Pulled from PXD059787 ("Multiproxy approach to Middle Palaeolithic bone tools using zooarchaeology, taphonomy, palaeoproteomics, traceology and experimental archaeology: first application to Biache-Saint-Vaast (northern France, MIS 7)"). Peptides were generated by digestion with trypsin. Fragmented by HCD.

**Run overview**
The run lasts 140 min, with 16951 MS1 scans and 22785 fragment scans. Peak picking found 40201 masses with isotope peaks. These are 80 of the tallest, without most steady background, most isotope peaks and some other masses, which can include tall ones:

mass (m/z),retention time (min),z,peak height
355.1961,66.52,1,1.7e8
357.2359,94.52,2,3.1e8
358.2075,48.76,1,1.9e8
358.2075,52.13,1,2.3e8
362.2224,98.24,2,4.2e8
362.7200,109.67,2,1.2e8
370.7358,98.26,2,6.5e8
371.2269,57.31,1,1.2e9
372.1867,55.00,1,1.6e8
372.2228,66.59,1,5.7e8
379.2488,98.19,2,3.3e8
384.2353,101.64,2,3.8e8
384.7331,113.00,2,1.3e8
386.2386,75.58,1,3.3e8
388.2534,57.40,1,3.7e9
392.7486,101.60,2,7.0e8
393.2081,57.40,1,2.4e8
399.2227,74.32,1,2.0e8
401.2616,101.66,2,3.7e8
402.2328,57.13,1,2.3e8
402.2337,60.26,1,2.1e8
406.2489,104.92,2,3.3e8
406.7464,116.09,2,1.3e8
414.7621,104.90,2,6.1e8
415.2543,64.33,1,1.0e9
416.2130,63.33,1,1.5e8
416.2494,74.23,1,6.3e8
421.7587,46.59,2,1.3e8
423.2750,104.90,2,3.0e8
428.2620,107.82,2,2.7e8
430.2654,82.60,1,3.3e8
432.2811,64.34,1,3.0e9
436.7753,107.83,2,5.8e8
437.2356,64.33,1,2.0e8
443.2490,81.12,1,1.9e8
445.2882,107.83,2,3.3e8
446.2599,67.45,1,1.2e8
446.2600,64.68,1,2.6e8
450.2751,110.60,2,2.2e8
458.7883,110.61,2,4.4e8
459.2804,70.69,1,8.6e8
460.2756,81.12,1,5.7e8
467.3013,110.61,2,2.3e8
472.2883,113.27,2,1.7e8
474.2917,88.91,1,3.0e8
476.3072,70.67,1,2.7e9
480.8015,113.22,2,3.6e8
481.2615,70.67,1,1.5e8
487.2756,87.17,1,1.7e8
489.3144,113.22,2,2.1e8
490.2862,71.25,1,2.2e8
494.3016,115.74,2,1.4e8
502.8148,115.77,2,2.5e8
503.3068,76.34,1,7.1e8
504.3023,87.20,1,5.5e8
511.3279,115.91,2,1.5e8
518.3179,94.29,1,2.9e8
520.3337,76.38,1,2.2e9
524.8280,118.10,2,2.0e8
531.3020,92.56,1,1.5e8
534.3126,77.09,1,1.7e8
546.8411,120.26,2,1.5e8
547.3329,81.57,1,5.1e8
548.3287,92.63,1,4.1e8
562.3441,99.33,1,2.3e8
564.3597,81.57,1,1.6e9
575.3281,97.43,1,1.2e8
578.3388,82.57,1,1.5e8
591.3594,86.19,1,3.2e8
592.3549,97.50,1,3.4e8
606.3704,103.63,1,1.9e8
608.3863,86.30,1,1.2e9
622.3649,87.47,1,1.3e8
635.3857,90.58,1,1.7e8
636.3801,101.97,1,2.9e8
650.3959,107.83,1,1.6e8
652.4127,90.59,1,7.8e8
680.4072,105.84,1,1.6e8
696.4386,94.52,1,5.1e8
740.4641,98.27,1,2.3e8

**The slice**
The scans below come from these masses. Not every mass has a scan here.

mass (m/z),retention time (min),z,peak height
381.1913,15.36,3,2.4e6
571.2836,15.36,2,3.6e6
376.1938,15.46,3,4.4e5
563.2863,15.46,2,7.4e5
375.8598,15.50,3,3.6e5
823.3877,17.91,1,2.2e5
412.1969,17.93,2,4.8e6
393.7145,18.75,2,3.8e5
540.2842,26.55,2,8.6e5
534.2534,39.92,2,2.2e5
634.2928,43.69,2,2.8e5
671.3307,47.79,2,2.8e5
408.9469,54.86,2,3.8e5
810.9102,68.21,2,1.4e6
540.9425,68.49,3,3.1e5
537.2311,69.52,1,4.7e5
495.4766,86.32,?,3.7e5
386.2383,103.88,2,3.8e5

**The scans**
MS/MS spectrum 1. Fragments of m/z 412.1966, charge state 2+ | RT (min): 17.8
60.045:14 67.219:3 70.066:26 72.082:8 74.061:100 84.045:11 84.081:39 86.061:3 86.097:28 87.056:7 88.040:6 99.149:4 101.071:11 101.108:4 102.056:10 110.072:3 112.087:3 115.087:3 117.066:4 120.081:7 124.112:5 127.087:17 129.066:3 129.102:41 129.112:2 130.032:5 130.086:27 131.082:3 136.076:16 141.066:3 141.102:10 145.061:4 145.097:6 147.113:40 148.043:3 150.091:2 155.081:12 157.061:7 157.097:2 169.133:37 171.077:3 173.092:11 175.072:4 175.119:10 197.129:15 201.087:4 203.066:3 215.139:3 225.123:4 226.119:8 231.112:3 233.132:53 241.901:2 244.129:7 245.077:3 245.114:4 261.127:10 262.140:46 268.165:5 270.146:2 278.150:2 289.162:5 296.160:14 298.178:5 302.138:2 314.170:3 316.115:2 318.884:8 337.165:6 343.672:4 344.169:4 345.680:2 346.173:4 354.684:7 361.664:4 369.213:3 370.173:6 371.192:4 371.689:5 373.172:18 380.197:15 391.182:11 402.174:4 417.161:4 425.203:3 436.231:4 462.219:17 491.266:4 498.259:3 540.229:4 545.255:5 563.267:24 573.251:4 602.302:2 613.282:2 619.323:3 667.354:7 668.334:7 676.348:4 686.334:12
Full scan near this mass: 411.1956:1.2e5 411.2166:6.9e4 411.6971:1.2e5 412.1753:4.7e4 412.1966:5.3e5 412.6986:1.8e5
Assignment: M[+15.9949]LTAEDK (0.99)
Interpreted peaks: 74.061 (T immonium), 84.045 (E-H2O immonium), 84.081 (K-NH3 immonium), 86.097 (L/I immonium), 88.040 (D immonium), 101.108 (K immonium), 102.056 (E immonium), 129.102 (y1-H2O), 130.086 (y1-NH3), 147.113 (y1), 197.129 (b2-CH4SO), 233.132 (a2), 244.129 (y2-H2O), 245.114 (y2-NH3), 261.127 (b2), 262.140 (y2), 298.178 (b3-CH4SO), 316.115 (internal AED), 369.213 (b4-CH4SO), 373.172 (y3-H2O), 380.197 (precursor-CH4SO²⁺), 391.182 (y3), 417.161 (internal TAED), 462.219 (y4), 498.259 (b5-CH4SO), 545.255 (y5-H2O), 563.267 (y5), 613.282 (b6-CH4SO), 676.348 (y6)

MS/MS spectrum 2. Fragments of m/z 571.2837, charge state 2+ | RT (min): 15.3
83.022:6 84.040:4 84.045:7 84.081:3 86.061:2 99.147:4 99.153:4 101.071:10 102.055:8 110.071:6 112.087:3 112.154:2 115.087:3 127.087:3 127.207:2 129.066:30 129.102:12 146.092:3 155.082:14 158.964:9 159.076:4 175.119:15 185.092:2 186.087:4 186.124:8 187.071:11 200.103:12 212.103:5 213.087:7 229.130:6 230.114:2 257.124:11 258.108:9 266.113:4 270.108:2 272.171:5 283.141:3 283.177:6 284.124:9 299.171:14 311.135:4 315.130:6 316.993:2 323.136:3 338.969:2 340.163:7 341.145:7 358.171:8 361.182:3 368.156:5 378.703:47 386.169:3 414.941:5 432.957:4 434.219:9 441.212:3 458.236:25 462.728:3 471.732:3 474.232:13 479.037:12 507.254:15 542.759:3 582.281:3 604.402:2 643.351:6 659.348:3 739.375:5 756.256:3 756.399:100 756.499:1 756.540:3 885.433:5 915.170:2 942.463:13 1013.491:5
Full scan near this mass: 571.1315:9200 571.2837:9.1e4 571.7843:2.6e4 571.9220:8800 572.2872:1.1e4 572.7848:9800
Assignment: GAAGEP[+15.9949]GKPGER (0.70) / GAAGEPGKP[+15.9949]GER (0.05)
Too few site-determining ions to place the modification firmly.
Interpreted peaks for the leading candidate: 84.045 (E-H2O immonium), 84.081 (K-NH3 immonium), 101.071 (a2), 102.055 (E immonium), 112.087 (R-NH3 immonium), 127.087 (internal PG-CO), 129.066 (b2), 155.082 (internal PG), 159.076 (internal GE-CO), 175.119 (y1), 186.124 (internal GK), 187.071 (internal GE), 200.103 (b3), 229.130 (a4), 257.124 (b4), 258.108 (internal AGE), 266.113 (internal PGE-H2O), 283.177 (internal GKP), 284.124 (internal PGE), 299.171 (internal P[+15.9949]GK), 358.171 (a5), 361.182 (y3), 368.156 (b5-H2O), 378.703 (y7²⁺), 386.169 (b5), 434.219 (y8-H2O²⁺), 441.212 (y4-NH3), 458.236 (y4), 462.728 (y9-H2O²⁺), 471.732 (y9²⁺), 507.254 (y10²⁺), 643.351 (y6), 739.375 (y7-NH3), 756.399 (y7), 942.463 (y9), 1013.491 (y10)

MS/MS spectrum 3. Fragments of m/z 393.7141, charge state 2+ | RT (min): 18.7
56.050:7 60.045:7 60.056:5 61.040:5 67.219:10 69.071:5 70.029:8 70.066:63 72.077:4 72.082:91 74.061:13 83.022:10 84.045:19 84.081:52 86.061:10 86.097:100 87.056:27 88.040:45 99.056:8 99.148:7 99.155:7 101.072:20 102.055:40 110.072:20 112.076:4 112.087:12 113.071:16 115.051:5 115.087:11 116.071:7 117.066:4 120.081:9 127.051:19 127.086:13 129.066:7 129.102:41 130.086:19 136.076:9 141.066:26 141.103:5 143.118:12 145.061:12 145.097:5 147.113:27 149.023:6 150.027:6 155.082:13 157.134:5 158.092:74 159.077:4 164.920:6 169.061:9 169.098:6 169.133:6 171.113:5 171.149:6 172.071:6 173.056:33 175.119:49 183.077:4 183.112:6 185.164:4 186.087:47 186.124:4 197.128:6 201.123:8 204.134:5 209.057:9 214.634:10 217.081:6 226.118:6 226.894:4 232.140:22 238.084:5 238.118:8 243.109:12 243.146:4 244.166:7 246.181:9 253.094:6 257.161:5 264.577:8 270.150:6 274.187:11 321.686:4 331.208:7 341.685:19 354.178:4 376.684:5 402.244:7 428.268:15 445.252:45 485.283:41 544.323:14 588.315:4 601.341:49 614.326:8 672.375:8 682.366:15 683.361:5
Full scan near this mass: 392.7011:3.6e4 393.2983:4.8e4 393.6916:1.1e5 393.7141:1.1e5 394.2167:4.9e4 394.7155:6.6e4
Assignment: NAGVGNVR (0.99)
Interpreted peaks: 72.082 (V immonium), 87.056 (a1), 112.087 (R-NH3 immonium), 158.092 (a2), 169.061 (b2-NH3), 175.119 (y1), 186.087 (b2), 243.109 (b3), 257.161 (y2-NH3), 274.187 (y2), 445.252 (y4), 544.323 (y5), 601.341 (y6), 672.375 (y7)

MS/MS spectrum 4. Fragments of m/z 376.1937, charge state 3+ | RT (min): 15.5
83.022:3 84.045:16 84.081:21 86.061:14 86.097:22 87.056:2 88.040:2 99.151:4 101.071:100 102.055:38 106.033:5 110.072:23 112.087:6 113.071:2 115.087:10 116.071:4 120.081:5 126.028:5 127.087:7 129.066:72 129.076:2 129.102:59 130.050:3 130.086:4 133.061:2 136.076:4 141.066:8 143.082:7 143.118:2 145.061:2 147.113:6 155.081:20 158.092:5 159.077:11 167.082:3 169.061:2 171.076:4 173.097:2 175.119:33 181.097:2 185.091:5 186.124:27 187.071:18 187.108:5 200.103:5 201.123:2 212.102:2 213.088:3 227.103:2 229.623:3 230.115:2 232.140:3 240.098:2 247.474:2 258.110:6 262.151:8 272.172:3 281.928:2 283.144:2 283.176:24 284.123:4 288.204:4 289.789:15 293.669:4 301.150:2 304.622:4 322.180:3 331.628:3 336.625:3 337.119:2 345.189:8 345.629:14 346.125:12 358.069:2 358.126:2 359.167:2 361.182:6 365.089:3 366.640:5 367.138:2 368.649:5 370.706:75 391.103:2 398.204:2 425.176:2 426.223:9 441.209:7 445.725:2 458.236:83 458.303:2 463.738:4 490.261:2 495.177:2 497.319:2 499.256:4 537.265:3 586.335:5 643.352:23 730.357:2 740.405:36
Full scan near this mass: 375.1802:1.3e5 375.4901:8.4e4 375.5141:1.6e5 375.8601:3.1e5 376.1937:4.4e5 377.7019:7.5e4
Assignment: GAAGEPGKPGER with an M+1 precursor (0.99)
Interpreted peaks: 84.045 (E-H2O immonium), 84.081 (K-NH3 immonium), 101.071 (a2), 102.055 (E immonium), 112.087 (R-NH3 immonium), 115.087 (internal AA-CO), 127.087 (internal PG-CO), 129.066 (b2), 143.082 (internal AA), 155.081 (internal PG), 158.092 (y1-NH3), 159.077 (internal GE-CO), 169.061 (internal GE-H2O), 175.119 (y1), 181.097 (y3²⁺), 186.124 (internal GK), 187.071 (internal GE), 200.103 (b3), 227.103 (internal EP), 229.623 (y4²⁺), 240.098 (internal AGE-H2O), 258.110 (internal AGE), 283.176 (internal PGK), 284.123 (internal GEP), 293.669 (y5²⁺), 322.180 (y6²⁺), 361.182 (y3), 370.706 (y7²⁺), 426.223 (y8-H2O²⁺), 441.209 (y4-NH3), 458.236 (y4), 463.738 (y9²⁺), 499.256 (y10²⁺), 586.335 (y5), 643.352 (y6), 740.405 (y7)

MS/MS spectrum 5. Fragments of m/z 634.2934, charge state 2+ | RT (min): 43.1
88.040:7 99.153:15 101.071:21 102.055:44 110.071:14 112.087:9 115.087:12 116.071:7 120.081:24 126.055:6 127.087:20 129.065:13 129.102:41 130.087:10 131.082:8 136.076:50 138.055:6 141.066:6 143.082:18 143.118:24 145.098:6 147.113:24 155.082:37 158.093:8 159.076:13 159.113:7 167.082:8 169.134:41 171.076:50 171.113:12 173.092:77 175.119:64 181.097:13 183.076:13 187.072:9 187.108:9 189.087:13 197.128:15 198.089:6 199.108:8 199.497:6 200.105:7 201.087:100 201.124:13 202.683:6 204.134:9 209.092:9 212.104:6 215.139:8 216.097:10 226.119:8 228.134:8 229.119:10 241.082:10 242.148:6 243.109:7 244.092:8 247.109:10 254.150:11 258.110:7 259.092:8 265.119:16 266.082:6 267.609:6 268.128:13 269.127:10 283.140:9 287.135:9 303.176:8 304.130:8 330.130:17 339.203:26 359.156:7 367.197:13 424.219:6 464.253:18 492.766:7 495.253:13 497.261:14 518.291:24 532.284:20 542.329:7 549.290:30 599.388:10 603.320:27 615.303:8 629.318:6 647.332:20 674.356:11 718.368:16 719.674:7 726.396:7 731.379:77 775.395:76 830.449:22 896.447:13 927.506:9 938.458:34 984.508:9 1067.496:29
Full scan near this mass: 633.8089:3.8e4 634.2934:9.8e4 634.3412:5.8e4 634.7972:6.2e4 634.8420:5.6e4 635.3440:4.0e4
Assignment: AEEYGAETLER (0.99)
Interpreted peaks: 102.055 (E immonium), 112.087 (R-NH3 immonium), 136.076 (Y immonium), 158.093 (y1-NH3), 173.092 (a2), 175.119 (y1), 183.076 (b2-H2O), 201.087 (b2), 258.110 (internal GAE), 287.135 (y2-NH3), 330.130 (b3), 359.156 (internal GAET), 518.291 (y4), 629.318 (y5-H2O), 647.332 (y5), 718.368 (y6), 775.395 (y7), 938.458 (y8), 1067.496 (y9)

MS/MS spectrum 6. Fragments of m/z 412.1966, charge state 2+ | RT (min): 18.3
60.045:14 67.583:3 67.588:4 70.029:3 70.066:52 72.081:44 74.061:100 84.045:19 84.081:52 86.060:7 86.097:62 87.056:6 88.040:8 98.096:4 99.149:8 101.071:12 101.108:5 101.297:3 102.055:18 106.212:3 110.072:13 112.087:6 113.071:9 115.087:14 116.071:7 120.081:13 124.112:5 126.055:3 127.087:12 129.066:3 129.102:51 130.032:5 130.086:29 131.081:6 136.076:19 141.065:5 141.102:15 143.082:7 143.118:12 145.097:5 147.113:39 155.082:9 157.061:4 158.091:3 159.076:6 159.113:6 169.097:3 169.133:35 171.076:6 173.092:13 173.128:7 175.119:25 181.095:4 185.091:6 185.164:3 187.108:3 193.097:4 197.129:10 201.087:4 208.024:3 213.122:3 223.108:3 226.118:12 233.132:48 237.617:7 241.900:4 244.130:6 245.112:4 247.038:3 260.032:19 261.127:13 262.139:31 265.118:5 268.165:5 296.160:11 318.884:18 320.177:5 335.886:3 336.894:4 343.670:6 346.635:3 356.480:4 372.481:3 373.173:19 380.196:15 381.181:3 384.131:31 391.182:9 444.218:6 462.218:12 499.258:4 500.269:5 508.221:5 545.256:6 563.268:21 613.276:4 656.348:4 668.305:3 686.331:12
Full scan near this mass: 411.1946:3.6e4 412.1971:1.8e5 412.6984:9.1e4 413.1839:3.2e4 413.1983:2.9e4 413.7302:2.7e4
Same precursor as scan 1. Shared peaks include that scan's b2, y1, y2, y3, y4 and y5.
Assignment: M[+15.9949]LTAEDK (0.99)
Interpreted peaks: 74.061 (T immonium), 84.045 (E-H2O immonium), 84.081 (K-NH3 immonium), 86.097 (L/I immonium), 88.040 (D immonium), 101.108 (K immonium), 102.055 (E immonium), 129.102 (y1-H2O), 130.086 (y1-NH3), 147.113 (y1), 197.129 (b2-CH4SO), 233.132 (a2), 244.130 (y2-H2O), 245.112 (y2-NH3), 261.127 (b2), 262.139 (y2), 373.173 (y3-H2O), 380.196 (precursor-CH4SO²⁺), 391.182 (y3), 462.218 (y4), 545.256 (y5-H2O), 563.268 (y5)

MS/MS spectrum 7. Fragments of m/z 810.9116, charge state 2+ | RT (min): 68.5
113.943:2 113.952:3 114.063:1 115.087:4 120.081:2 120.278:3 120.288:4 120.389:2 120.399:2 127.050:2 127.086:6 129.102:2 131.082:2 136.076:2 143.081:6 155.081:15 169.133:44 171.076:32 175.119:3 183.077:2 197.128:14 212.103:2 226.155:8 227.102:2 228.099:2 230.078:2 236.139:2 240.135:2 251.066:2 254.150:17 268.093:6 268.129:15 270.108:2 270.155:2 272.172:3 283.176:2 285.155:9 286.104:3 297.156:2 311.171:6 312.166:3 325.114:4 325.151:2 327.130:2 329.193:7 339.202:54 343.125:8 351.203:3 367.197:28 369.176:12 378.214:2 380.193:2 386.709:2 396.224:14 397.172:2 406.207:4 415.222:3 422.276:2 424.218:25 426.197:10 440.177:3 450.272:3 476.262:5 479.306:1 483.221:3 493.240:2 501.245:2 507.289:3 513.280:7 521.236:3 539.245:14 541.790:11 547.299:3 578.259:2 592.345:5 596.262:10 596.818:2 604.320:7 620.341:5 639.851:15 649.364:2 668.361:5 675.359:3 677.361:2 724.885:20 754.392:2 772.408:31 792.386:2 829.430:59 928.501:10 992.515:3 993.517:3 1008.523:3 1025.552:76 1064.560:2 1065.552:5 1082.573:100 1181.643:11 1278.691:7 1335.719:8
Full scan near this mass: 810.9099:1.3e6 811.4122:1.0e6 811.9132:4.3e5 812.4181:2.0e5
Assignment: GDP[+15.9949]GPVGPVGPAGAFGPR (0.90)
Interpreted peaks: 120.081 (F immonium), 127.086 (internal GP-CO), 143.081 (internal P[+15.9949]G-CO), 155.081 (internal GP), 169.133 (internal PV-CO), 171.076 (internal P[+15.9949]G), 175.119 (y1), 197.128 (internal PV), 254.150 (internal GPV), 268.093 (b3-H2O), 268.129 (internal P[+15.9949]GP), 272.172 (y2), 286.104 (b3), 297.156 (internal PAGA), 311.171 (internal GPVG), 312.166 (y3-NH3), 325.114 (b4-H2O), 329.193 (y3), 343.125 (b4), 351.203 (internal PVGP), 367.197 (internal P[+15.9949]GPV), 415.222 (y9²⁺), 424.218 (internal P[+15.9949]GPVG), 440.177 (b5), 450.272 (internal PVGPV), 476.262 (y4), 501.245 (internal PAGAFG), 507.289 (internal PVGPVG), 513.280 (y11²⁺), 521.236 (b6-H2O), 539.245 (b6), 541.790 (y12²⁺), 547.299 (y5), 578.259 (b7-H2O), 596.262 (b7), 604.320 (y6), 639.851 (y14²⁺), 668.361 (y15²⁺), 675.359 (y7), 724.885 (y16²⁺), 772.408 (y8), 792.386 (b9), 829.430 (y9), 928.501 (y10), 1008.523 (y11-NH3), 1025.552 (y11), 1065.552 (y12-NH3), 1082.573 (y12), 1181.643 (y13), 1278.691 (y14), 1335.719 (y15)

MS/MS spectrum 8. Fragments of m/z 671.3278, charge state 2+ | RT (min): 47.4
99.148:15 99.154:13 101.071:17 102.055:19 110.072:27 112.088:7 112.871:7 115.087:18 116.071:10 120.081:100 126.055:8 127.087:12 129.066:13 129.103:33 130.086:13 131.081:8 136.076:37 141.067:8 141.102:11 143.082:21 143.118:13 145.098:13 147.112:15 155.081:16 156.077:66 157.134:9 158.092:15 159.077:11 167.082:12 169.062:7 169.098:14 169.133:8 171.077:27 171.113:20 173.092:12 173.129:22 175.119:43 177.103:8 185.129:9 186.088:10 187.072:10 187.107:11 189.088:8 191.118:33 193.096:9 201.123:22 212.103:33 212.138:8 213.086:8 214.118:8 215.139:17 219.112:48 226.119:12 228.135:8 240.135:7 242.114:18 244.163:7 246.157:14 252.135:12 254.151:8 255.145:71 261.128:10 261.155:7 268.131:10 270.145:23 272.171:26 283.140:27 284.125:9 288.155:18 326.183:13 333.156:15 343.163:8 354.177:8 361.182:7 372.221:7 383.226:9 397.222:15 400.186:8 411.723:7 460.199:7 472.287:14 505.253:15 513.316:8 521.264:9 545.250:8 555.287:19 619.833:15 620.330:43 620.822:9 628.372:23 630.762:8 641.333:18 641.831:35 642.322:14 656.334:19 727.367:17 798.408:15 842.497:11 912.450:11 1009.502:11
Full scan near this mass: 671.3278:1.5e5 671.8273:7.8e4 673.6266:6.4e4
Assignment: FANPNAATSAAGIH (0.99)
Interpreted peaks: 110.072 (H immonium), 120.081 (F immonium), 156.077 (y1), 191.118 (a2), 219.112 (b2), 283.140 (internal ANP), 326.183 (y3), 333.156 (b3), 354.177 (internal PNAA), 397.222 (y4), 505.253 (y11²⁺), 555.287 (y6), 656.334 (y7), 727.367 (y8), 798.408 (y9), 912.450 (y10), 1009.502 (y11)

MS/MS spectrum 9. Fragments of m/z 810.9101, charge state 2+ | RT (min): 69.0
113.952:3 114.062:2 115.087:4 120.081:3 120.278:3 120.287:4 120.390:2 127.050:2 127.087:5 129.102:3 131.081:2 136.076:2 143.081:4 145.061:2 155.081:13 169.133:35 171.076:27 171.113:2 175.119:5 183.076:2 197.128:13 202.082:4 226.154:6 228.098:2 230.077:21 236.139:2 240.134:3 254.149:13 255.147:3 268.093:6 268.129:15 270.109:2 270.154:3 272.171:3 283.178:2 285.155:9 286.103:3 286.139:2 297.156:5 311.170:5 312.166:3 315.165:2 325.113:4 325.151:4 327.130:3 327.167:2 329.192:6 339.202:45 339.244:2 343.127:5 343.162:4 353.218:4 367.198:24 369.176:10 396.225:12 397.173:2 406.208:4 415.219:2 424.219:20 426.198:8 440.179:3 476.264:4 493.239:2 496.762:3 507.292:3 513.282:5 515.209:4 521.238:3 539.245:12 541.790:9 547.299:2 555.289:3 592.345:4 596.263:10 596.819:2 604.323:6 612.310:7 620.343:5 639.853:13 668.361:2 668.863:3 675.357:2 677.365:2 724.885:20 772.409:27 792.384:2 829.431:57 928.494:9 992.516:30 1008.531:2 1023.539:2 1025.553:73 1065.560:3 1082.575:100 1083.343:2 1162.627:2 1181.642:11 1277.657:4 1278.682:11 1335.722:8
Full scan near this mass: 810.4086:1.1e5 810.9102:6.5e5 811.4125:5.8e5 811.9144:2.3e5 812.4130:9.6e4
The same precursor as scan 7. The peaks in common include scan 7's y12, y12²⁺, y13, y14, y14²⁺, y15, y15²⁺ and y16²⁺.
Assignment: GDP[+15.9949]GPVGPVGPAGAFGPR (0.90)
Interpreted peaks: 120.081 (F immonium), 127.087 (internal GP-CO), 143.081 (internal P[+15.9949]G-CO), 145.061 (a2), 155.081 (internal GP), 169.133 (internal PV-CO), 171.076 (internal P[+15.9949]G), 175.119 (y1), 197.128 (internal PV), 254.149 (internal GPV), 255.147 (y2-NH3), 268.093 (b3-H2O), 268.129 (internal P[+15.9949]GP), 272.171 (y2), 286.103 (b3), 297.156 (internal PAGA), 311.170 (internal GPVG), 312.166 (y3-NH3), 325.113 (b4-H2O), 329.192 (y3), 343.127 (b4), 353.218 (internal VGPV), 367.198 (internal P[+15.9949]GPV), 415.219 (y9²⁺), 424.219 (internal P[+15.9949]GPVG), 440.179 (b5), 476.264 (y4), 507.292 (internal PVGPVG), 513.282 (y11²⁺), 521.238 (b6-H2O), 539.245 (b6), 541.790 (y12²⁺), 547.299 (y5), 596.263 (b7), 604.323 (y6), 639.853 (y14²⁺), 668.361 (y15²⁺), 668.863 (y15²⁺+i), 675.357 (y7), 724.885 (y16²⁺), 772.409 (y8), 792.384 (b9), 829.431 (y9), 928.494 (y10), 1008.531 (y11-NH3), 1025.553 (y11), 1082.575 (y12), 1181.642 (y13), 1278.682 (y14), 1335.722 (y15)

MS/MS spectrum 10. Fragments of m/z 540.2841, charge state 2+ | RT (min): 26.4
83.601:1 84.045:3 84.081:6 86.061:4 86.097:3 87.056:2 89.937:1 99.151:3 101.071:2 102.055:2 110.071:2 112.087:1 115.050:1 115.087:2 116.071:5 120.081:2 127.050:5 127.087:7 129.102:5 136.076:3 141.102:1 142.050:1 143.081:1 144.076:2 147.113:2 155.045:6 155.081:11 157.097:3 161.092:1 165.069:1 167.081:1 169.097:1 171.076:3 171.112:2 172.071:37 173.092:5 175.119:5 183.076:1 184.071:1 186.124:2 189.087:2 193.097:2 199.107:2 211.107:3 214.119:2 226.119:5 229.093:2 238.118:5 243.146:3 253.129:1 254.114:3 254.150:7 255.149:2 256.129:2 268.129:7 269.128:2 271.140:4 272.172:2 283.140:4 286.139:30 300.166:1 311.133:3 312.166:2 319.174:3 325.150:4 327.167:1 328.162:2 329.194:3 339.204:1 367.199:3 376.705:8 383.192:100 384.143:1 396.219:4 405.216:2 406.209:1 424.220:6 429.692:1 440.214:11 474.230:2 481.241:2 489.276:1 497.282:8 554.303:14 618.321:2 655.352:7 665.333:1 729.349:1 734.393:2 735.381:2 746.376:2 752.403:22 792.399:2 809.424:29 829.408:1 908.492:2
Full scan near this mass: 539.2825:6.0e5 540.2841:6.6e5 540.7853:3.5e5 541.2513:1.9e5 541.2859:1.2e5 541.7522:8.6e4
Assignment: GNVGPTGPAGPR (0.99)
Interpreted peaks: 87.056 (N immonium), 112.087 (R-NH3 immonium), 144.076 (a2), 155.045 (b2-NH3), 172.071 (b2), 175.119 (y1), 226.119 (internal GPA), 238.118 (internal GPT-H2O), 243.146 (a3), 253.129 (b3-H2O), 254.114 (b3-NH3), 254.150 (internal VGP), 256.129 (internal GPT), 271.140 (b3), 272.172 (y2), 283.140 (internal GPAG), 300.166 (a4), 311.133 (b4-NH3), 312.166 (y3-NH3), 319.174 (y7-H2O²⁺), 327.167 (internal TGPA), 328.162 (b4), 329.194 (y3), 376.705 (y8²⁺), 405.216 (y9²⁺), 424.220 (internal PTGPA), 481.241 (internal PTGPAG), 497.282 (y5), 554.303 (y6), 655.352 (y7), 734.393 (y8-H2O), 735.381 (y8-NH3), 752.403 (y8), 792.399 (y9-NH3), 809.424 (y9), 908.492 (y10)

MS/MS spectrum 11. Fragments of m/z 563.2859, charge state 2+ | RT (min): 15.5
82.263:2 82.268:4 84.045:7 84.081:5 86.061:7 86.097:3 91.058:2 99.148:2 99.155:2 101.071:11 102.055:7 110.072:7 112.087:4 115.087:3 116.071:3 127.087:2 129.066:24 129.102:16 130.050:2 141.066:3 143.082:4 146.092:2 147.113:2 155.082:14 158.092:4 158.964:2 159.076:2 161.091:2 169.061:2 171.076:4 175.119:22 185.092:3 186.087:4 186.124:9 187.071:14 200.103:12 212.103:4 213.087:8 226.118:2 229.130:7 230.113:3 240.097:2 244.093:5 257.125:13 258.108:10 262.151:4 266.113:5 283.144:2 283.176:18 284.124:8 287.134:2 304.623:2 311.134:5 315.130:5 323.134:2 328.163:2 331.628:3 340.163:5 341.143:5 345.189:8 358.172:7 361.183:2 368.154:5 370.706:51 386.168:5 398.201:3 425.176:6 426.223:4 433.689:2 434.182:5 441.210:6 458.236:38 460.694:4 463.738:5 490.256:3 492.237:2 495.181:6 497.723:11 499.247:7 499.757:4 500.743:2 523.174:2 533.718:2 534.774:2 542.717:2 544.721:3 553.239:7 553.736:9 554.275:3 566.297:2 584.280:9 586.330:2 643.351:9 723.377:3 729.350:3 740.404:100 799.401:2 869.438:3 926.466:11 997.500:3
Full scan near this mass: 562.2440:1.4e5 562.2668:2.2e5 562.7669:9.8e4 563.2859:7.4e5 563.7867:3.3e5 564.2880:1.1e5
Assignment: GAAGEPGKPGER (0.99)
Interpreted peaks: 84.045 (E-H2O immonium), 84.081 (K-NH3 immonium), 101.071 (a2), 102.055 (E immonium), 112.087 (R-NH3 immonium), 115.087 (internal AA-CO), 127.087 (internal PG-CO), 129.066 (b2), 143.082 (internal AA), 155.082 (internal PG), 158.092 (y1-NH3), 159.076 (internal GE-CO), 169.061 (internal GE-H2O), 175.119 (y1), 186.124 (internal GK), 187.071 (internal GE), 200.103 (b3), 229.130 (a4), 240.097 (internal AGE-H2O), 257.125 (b4), 258.108 (internal AGE), 266.113 (internal GEP-H2O), 283.176 (internal PGK), 284.124 (internal GEP), 287.134 (y2-NH3), 341.143 (internal GEPG), 358.172 (a5), 361.183 (y3), 368.154 (b5-H2O), 370.706 (y7²⁺), 386.168 (b5), 426.223 (y8-H2O²⁺), 441.210 (y4-NH3), 458.236 (y4), 463.738 (y9²⁺), 490.256 (y10-H2O²⁺), 534.774 (y11²⁺), 554.275 (precursor-H2O²⁺), 566.297 (internal PGKPGE), 586.330 (y5), 643.351 (y6), 723.377 (y7-NH3), 740.404 (y7), 926.466 (y9), 997.500 (y10)

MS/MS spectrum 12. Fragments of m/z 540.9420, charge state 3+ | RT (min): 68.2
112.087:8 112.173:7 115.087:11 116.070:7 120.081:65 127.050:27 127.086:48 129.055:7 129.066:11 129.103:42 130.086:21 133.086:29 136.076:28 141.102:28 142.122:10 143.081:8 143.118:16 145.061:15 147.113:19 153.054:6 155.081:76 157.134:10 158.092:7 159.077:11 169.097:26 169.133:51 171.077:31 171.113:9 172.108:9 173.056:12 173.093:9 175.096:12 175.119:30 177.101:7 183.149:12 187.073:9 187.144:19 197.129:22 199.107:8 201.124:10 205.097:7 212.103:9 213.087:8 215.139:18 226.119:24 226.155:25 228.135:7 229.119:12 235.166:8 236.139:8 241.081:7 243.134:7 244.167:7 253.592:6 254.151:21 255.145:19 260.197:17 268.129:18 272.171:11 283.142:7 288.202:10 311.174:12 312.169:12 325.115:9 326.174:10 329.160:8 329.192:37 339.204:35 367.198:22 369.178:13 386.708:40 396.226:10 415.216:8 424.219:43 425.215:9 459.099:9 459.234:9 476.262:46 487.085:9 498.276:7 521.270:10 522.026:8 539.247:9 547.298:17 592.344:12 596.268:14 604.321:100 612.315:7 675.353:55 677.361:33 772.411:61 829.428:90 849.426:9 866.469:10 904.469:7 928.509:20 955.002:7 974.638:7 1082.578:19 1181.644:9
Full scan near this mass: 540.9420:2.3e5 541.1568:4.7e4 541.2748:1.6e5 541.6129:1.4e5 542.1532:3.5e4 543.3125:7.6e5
The same neutral mass as scan 9, at another charge. The peaks in common include that scan's y6, y7, y8, y9, y9²⁺, y10, y12 and y13.
Assignment: GDP[+15.9949]GPVGPVGPAGAFGPR (0.70)
Interpreted peaks: 112.087 (R-NH3 immonium), 120.081 (F immonium), 145.061 (a2), 158.092 (y1-NH3), 173.056 (b2), 175.119 (y1), 226.119 (internal GPA), 254.151 (internal GPV), 255.145 (y2-NH3), 268.129 (internal P[+15.9949]GP), 272.171 (y2), 283.142 (internal GPAG), 311.174 (internal GPVG), 312.169 (y3-NH3), 325.115 (b4-H2O), 329.192 (y3), 367.198 (internal P[+15.9949]GPV), 386.708 (y8²⁺), 415.216 (y9²⁺), 424.219 (internal P[+15.9949]GPVG), 459.234 (y4-NH3), 476.262 (y4), 521.270 (internal P[+15.9949]GPVGP), 539.247 (b6), 547.298 (y5), 596.268 (b7), 604.321 (y6), 675.353 (y7), 772.411 (y8), 829.428 (y9), 928.509 (y10), 1082.578 (y12), 1181.644 (y13)

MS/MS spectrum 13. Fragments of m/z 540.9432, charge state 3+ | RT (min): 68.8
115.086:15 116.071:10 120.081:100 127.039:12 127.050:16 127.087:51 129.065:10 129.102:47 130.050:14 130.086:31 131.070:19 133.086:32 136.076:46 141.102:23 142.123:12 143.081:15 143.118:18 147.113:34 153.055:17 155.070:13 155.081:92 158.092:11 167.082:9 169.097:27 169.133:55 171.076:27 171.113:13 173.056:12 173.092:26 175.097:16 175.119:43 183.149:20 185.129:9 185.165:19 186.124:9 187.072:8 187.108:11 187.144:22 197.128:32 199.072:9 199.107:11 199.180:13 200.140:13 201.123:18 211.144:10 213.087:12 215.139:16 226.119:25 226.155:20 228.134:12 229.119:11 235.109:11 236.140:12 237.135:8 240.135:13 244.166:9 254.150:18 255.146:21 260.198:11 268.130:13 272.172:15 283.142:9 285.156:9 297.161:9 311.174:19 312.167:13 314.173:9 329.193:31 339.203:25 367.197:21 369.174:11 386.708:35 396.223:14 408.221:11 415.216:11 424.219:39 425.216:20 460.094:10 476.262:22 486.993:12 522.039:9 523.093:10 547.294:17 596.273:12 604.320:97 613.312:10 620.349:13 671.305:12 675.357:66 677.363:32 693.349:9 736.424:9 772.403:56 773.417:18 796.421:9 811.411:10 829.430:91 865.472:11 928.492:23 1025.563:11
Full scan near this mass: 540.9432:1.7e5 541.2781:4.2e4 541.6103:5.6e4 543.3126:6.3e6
Same neutral mass as scan 7, in a different charge state and at about the same time. Recurring here: that scan's y5, y6, y7, y8, y9, y9²⁺, y10 and y11.
Assignment: GDP[+15.9949]GPVGPVGPAGAFGPR (0.65)
Interpreted peaks: 120.081 (F immonium), 158.092 (y1-NH3), 173.056 (b2), 175.119 (y1), 226.119 (internal GPA), 254.150 (internal GPV), 255.146 (y2-NH3), 268.130 (internal P[+15.9949]GP), 272.172 (y2), 283.142 (internal GPAG), 311.174 (internal GPVG), 312.167 (y3-NH3), 329.193 (y3), 367.197 (internal P[+15.9949]GPV), 386.708 (y8²⁺), 415.216 (y9²⁺), 424.219 (internal P[+15.9949]GPVG), 476.262 (y4), 547.294 (y5), 596.273 (b7), 604.320 (y6), 675.357 (y7), 772.403 (y8), 829.430 (y9), 928.492 (y10), 1025.563 (y11)

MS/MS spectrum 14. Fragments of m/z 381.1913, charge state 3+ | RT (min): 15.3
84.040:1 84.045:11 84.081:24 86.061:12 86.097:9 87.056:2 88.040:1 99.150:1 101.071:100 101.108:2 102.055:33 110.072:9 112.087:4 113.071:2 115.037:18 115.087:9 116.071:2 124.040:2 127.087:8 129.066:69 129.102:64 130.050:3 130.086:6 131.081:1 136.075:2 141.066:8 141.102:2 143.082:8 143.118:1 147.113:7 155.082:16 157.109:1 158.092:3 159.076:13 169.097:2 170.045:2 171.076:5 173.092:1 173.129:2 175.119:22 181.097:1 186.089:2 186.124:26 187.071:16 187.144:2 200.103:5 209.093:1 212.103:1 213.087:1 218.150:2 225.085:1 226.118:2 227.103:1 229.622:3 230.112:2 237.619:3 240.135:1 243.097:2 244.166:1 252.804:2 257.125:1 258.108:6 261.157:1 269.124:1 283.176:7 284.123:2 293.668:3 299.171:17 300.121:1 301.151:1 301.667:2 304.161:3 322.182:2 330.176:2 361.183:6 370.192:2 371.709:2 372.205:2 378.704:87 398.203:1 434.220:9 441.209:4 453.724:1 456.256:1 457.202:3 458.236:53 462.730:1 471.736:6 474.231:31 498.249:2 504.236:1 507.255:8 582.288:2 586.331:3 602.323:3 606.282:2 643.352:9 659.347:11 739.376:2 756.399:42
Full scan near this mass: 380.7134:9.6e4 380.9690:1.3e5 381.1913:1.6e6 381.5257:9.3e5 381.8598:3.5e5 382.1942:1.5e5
Against scan 11, the neutral mass is about 15.99 Da heavier. Shared peaks include that scan's b2, b3, b4, y1, y3, y4, y5 and y6. Shifted by that mass, divided by the ion's charge: scan 11's y7 to 756.399, y7²⁺ to 378.704, y9²⁺ to 471.736.
Assignment: GAAGEP[+15.9949]GKPGER (0.65) / GAAGEPGKP[+15.9949]GER (0.05)
Too few site-determining ions to place the modification firmly.
Interpreted peaks for the leading candidate: 84.045 (E-H2O immonium), 84.081 (K-NH3 immonium), 101.071 (a2), 101.108 (K immonium), 102.055 (E immonium), 112.087 (R-NH3 immonium), 115.087 (internal AA-CO), 127.087 (internal PG-CO), 129.066 (b2), 143.082 (internal AA), 155.082 (internal PG), 157.109 (y1-H2O), 158.092 (y1-NH3), 159.076 (internal GE-CO), 171.076 (internal P[+15.9949]G), 175.119 (y1), 181.097 (y3²⁺), 186.124 (internal GK), 187.071 (internal GE), 200.103 (b3), 225.085 (internal EP[+15.9949]-H2O), 229.622 (y4²⁺), 243.097 (internal EP[+15.9949]), 257.125 (b4), 258.108 (internal AGE), 283.176 (internal GKP), 284.123 (internal PGE), 293.668 (y5²⁺), 299.171 (internal P[+15.9949]GK), 300.121 (internal GEP[+15.9949]), 304.161 (y2), 322.182 (y6²⁺), 361.183 (y3), 370.192 (y7-NH3²⁺), 378.704 (y7²⁺), 434.220 (y8-H2O²⁺), 441.209 (y4-NH3), 458.236 (y4), 462.730 (y9-H2O²⁺), 471.736 (y9²⁺), 498.249 (y10-H2O²⁺), 507.255 (y10²⁺), 582.288 (internal P[+15.9949]GKPGE), 586.331 (y5), 643.352 (y6), 739.376 (y7-NH3), 756.399 (y7)

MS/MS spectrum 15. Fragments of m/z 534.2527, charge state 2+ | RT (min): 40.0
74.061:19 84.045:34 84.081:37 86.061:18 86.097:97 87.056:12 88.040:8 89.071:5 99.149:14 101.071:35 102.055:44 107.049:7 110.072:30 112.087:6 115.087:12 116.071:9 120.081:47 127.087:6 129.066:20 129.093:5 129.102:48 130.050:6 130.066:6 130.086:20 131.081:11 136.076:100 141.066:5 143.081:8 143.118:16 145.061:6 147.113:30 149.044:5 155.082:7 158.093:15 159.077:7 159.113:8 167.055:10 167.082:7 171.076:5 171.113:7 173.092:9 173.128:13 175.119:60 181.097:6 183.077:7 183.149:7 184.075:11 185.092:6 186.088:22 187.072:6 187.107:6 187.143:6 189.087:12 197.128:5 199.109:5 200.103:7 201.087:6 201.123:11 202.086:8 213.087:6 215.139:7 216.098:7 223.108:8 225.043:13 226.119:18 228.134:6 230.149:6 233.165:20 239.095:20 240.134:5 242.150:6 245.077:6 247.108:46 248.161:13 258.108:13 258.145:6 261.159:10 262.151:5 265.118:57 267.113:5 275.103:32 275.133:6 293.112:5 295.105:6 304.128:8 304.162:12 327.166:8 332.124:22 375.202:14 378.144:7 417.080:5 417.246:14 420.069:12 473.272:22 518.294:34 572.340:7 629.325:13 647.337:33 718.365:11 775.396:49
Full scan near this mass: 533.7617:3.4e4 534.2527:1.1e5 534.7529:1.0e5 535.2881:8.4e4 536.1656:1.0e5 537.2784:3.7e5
Compared with scan 5, the neutral mass is about 200.08 Da lighter. Shared peaks include scan 5's y1, y4, y5 and y7.
Assignment: EYGAETLER (0.99)
Interpreted peaks: 74.061 (T immonium), 84.045 (E-H2O immonium), 86.097 (L/I immonium), 102.055 (a1), 112.087 (R-NH3 immonium), 136.076 (Y immonium), 158.093 (y1-NH3), 175.119 (y1), 258.108 (internal GAE), 265.118 (a2), 275.103 (b2-H2O), 293.112 (b2), 304.162 (y2), 332.124 (b3-H2O), 417.246 (y3), 518.294 (y4), 629.325 (y5-H2O), 647.337 (y5), 775.396 (y7)

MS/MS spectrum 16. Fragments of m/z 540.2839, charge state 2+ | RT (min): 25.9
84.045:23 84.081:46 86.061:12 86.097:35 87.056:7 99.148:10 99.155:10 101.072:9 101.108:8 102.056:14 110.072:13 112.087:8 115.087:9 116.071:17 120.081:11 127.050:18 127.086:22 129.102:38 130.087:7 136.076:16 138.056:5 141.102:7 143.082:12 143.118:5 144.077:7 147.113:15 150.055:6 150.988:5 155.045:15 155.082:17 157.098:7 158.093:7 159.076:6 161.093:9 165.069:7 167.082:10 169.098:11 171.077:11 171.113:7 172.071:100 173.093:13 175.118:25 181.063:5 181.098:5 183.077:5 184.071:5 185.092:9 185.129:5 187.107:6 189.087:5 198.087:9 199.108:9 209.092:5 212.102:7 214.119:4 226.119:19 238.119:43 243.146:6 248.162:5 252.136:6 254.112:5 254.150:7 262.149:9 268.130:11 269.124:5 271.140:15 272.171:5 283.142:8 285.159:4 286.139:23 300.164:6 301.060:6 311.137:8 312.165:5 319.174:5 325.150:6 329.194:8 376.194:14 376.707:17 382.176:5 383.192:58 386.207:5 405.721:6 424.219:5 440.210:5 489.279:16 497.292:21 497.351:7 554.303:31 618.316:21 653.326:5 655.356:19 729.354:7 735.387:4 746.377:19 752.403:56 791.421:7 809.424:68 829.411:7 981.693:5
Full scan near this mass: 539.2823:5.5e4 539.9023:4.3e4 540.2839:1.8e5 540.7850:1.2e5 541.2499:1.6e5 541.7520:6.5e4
Same precursor as scan 10. Recurring here: scan 10's y1, y2, y3, y6, y7, y8, y8²⁺ and y9.
Assignment: GNVGPTGPAGPR (0.99)
Interpreted peaks: 87.056 (N immonium), 112.087 (R-NH3 immonium), 144.077 (a2), 155.045 (b2-NH3), 158.093 (y1-NH3), 172.071 (b2), 175.118 (y1), 226.119 (internal GPA), 243.146 (a3), 254.112 (b3-NH3), 254.150 (internal VGP), 271.140 (b3), 272.171 (y2), 283.142 (internal GPAG), 311.137 (b4-NH3), 312.165 (y3-NH3), 319.174 (y7-H2O²⁺), 329.194 (y3), 376.707 (y8²⁺), 424.219 (internal PTGPA), 554.303 (y6), 655.356 (y7), 735.387 (y8-NH3), 752.403 (y8), 791.421 (y9-H2O), 809.424 (y9)

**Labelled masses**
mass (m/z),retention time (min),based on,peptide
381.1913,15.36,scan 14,GAAGEP[+15.9949]GKPGER (uncertain)
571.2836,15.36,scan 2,GAAGEP[+15.9949]GKPGER (uncertain)
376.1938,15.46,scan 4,GAAGEPGKPGER with an M+1 precursor
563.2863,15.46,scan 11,GAAGEPGKPGER
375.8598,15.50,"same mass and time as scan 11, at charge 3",GAAGEPGKPGER
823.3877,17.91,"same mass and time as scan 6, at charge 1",M[+15.9949]LTAEDK
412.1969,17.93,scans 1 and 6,M[+15.9949]LTAEDK
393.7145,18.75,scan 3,NAGVGNVR
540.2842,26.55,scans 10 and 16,GNVGPTGPAGPR
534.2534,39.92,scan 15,EYGAETLER
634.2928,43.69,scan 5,AEEYGAETLER
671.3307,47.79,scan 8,FANPNAATSAAGIH
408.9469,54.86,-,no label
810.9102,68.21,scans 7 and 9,GDP[+15.9949]GPVGPVGPAGAFGPR
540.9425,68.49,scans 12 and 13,GDP[+15.9949]GPVGPVGPAGAFGPR (uncertain)
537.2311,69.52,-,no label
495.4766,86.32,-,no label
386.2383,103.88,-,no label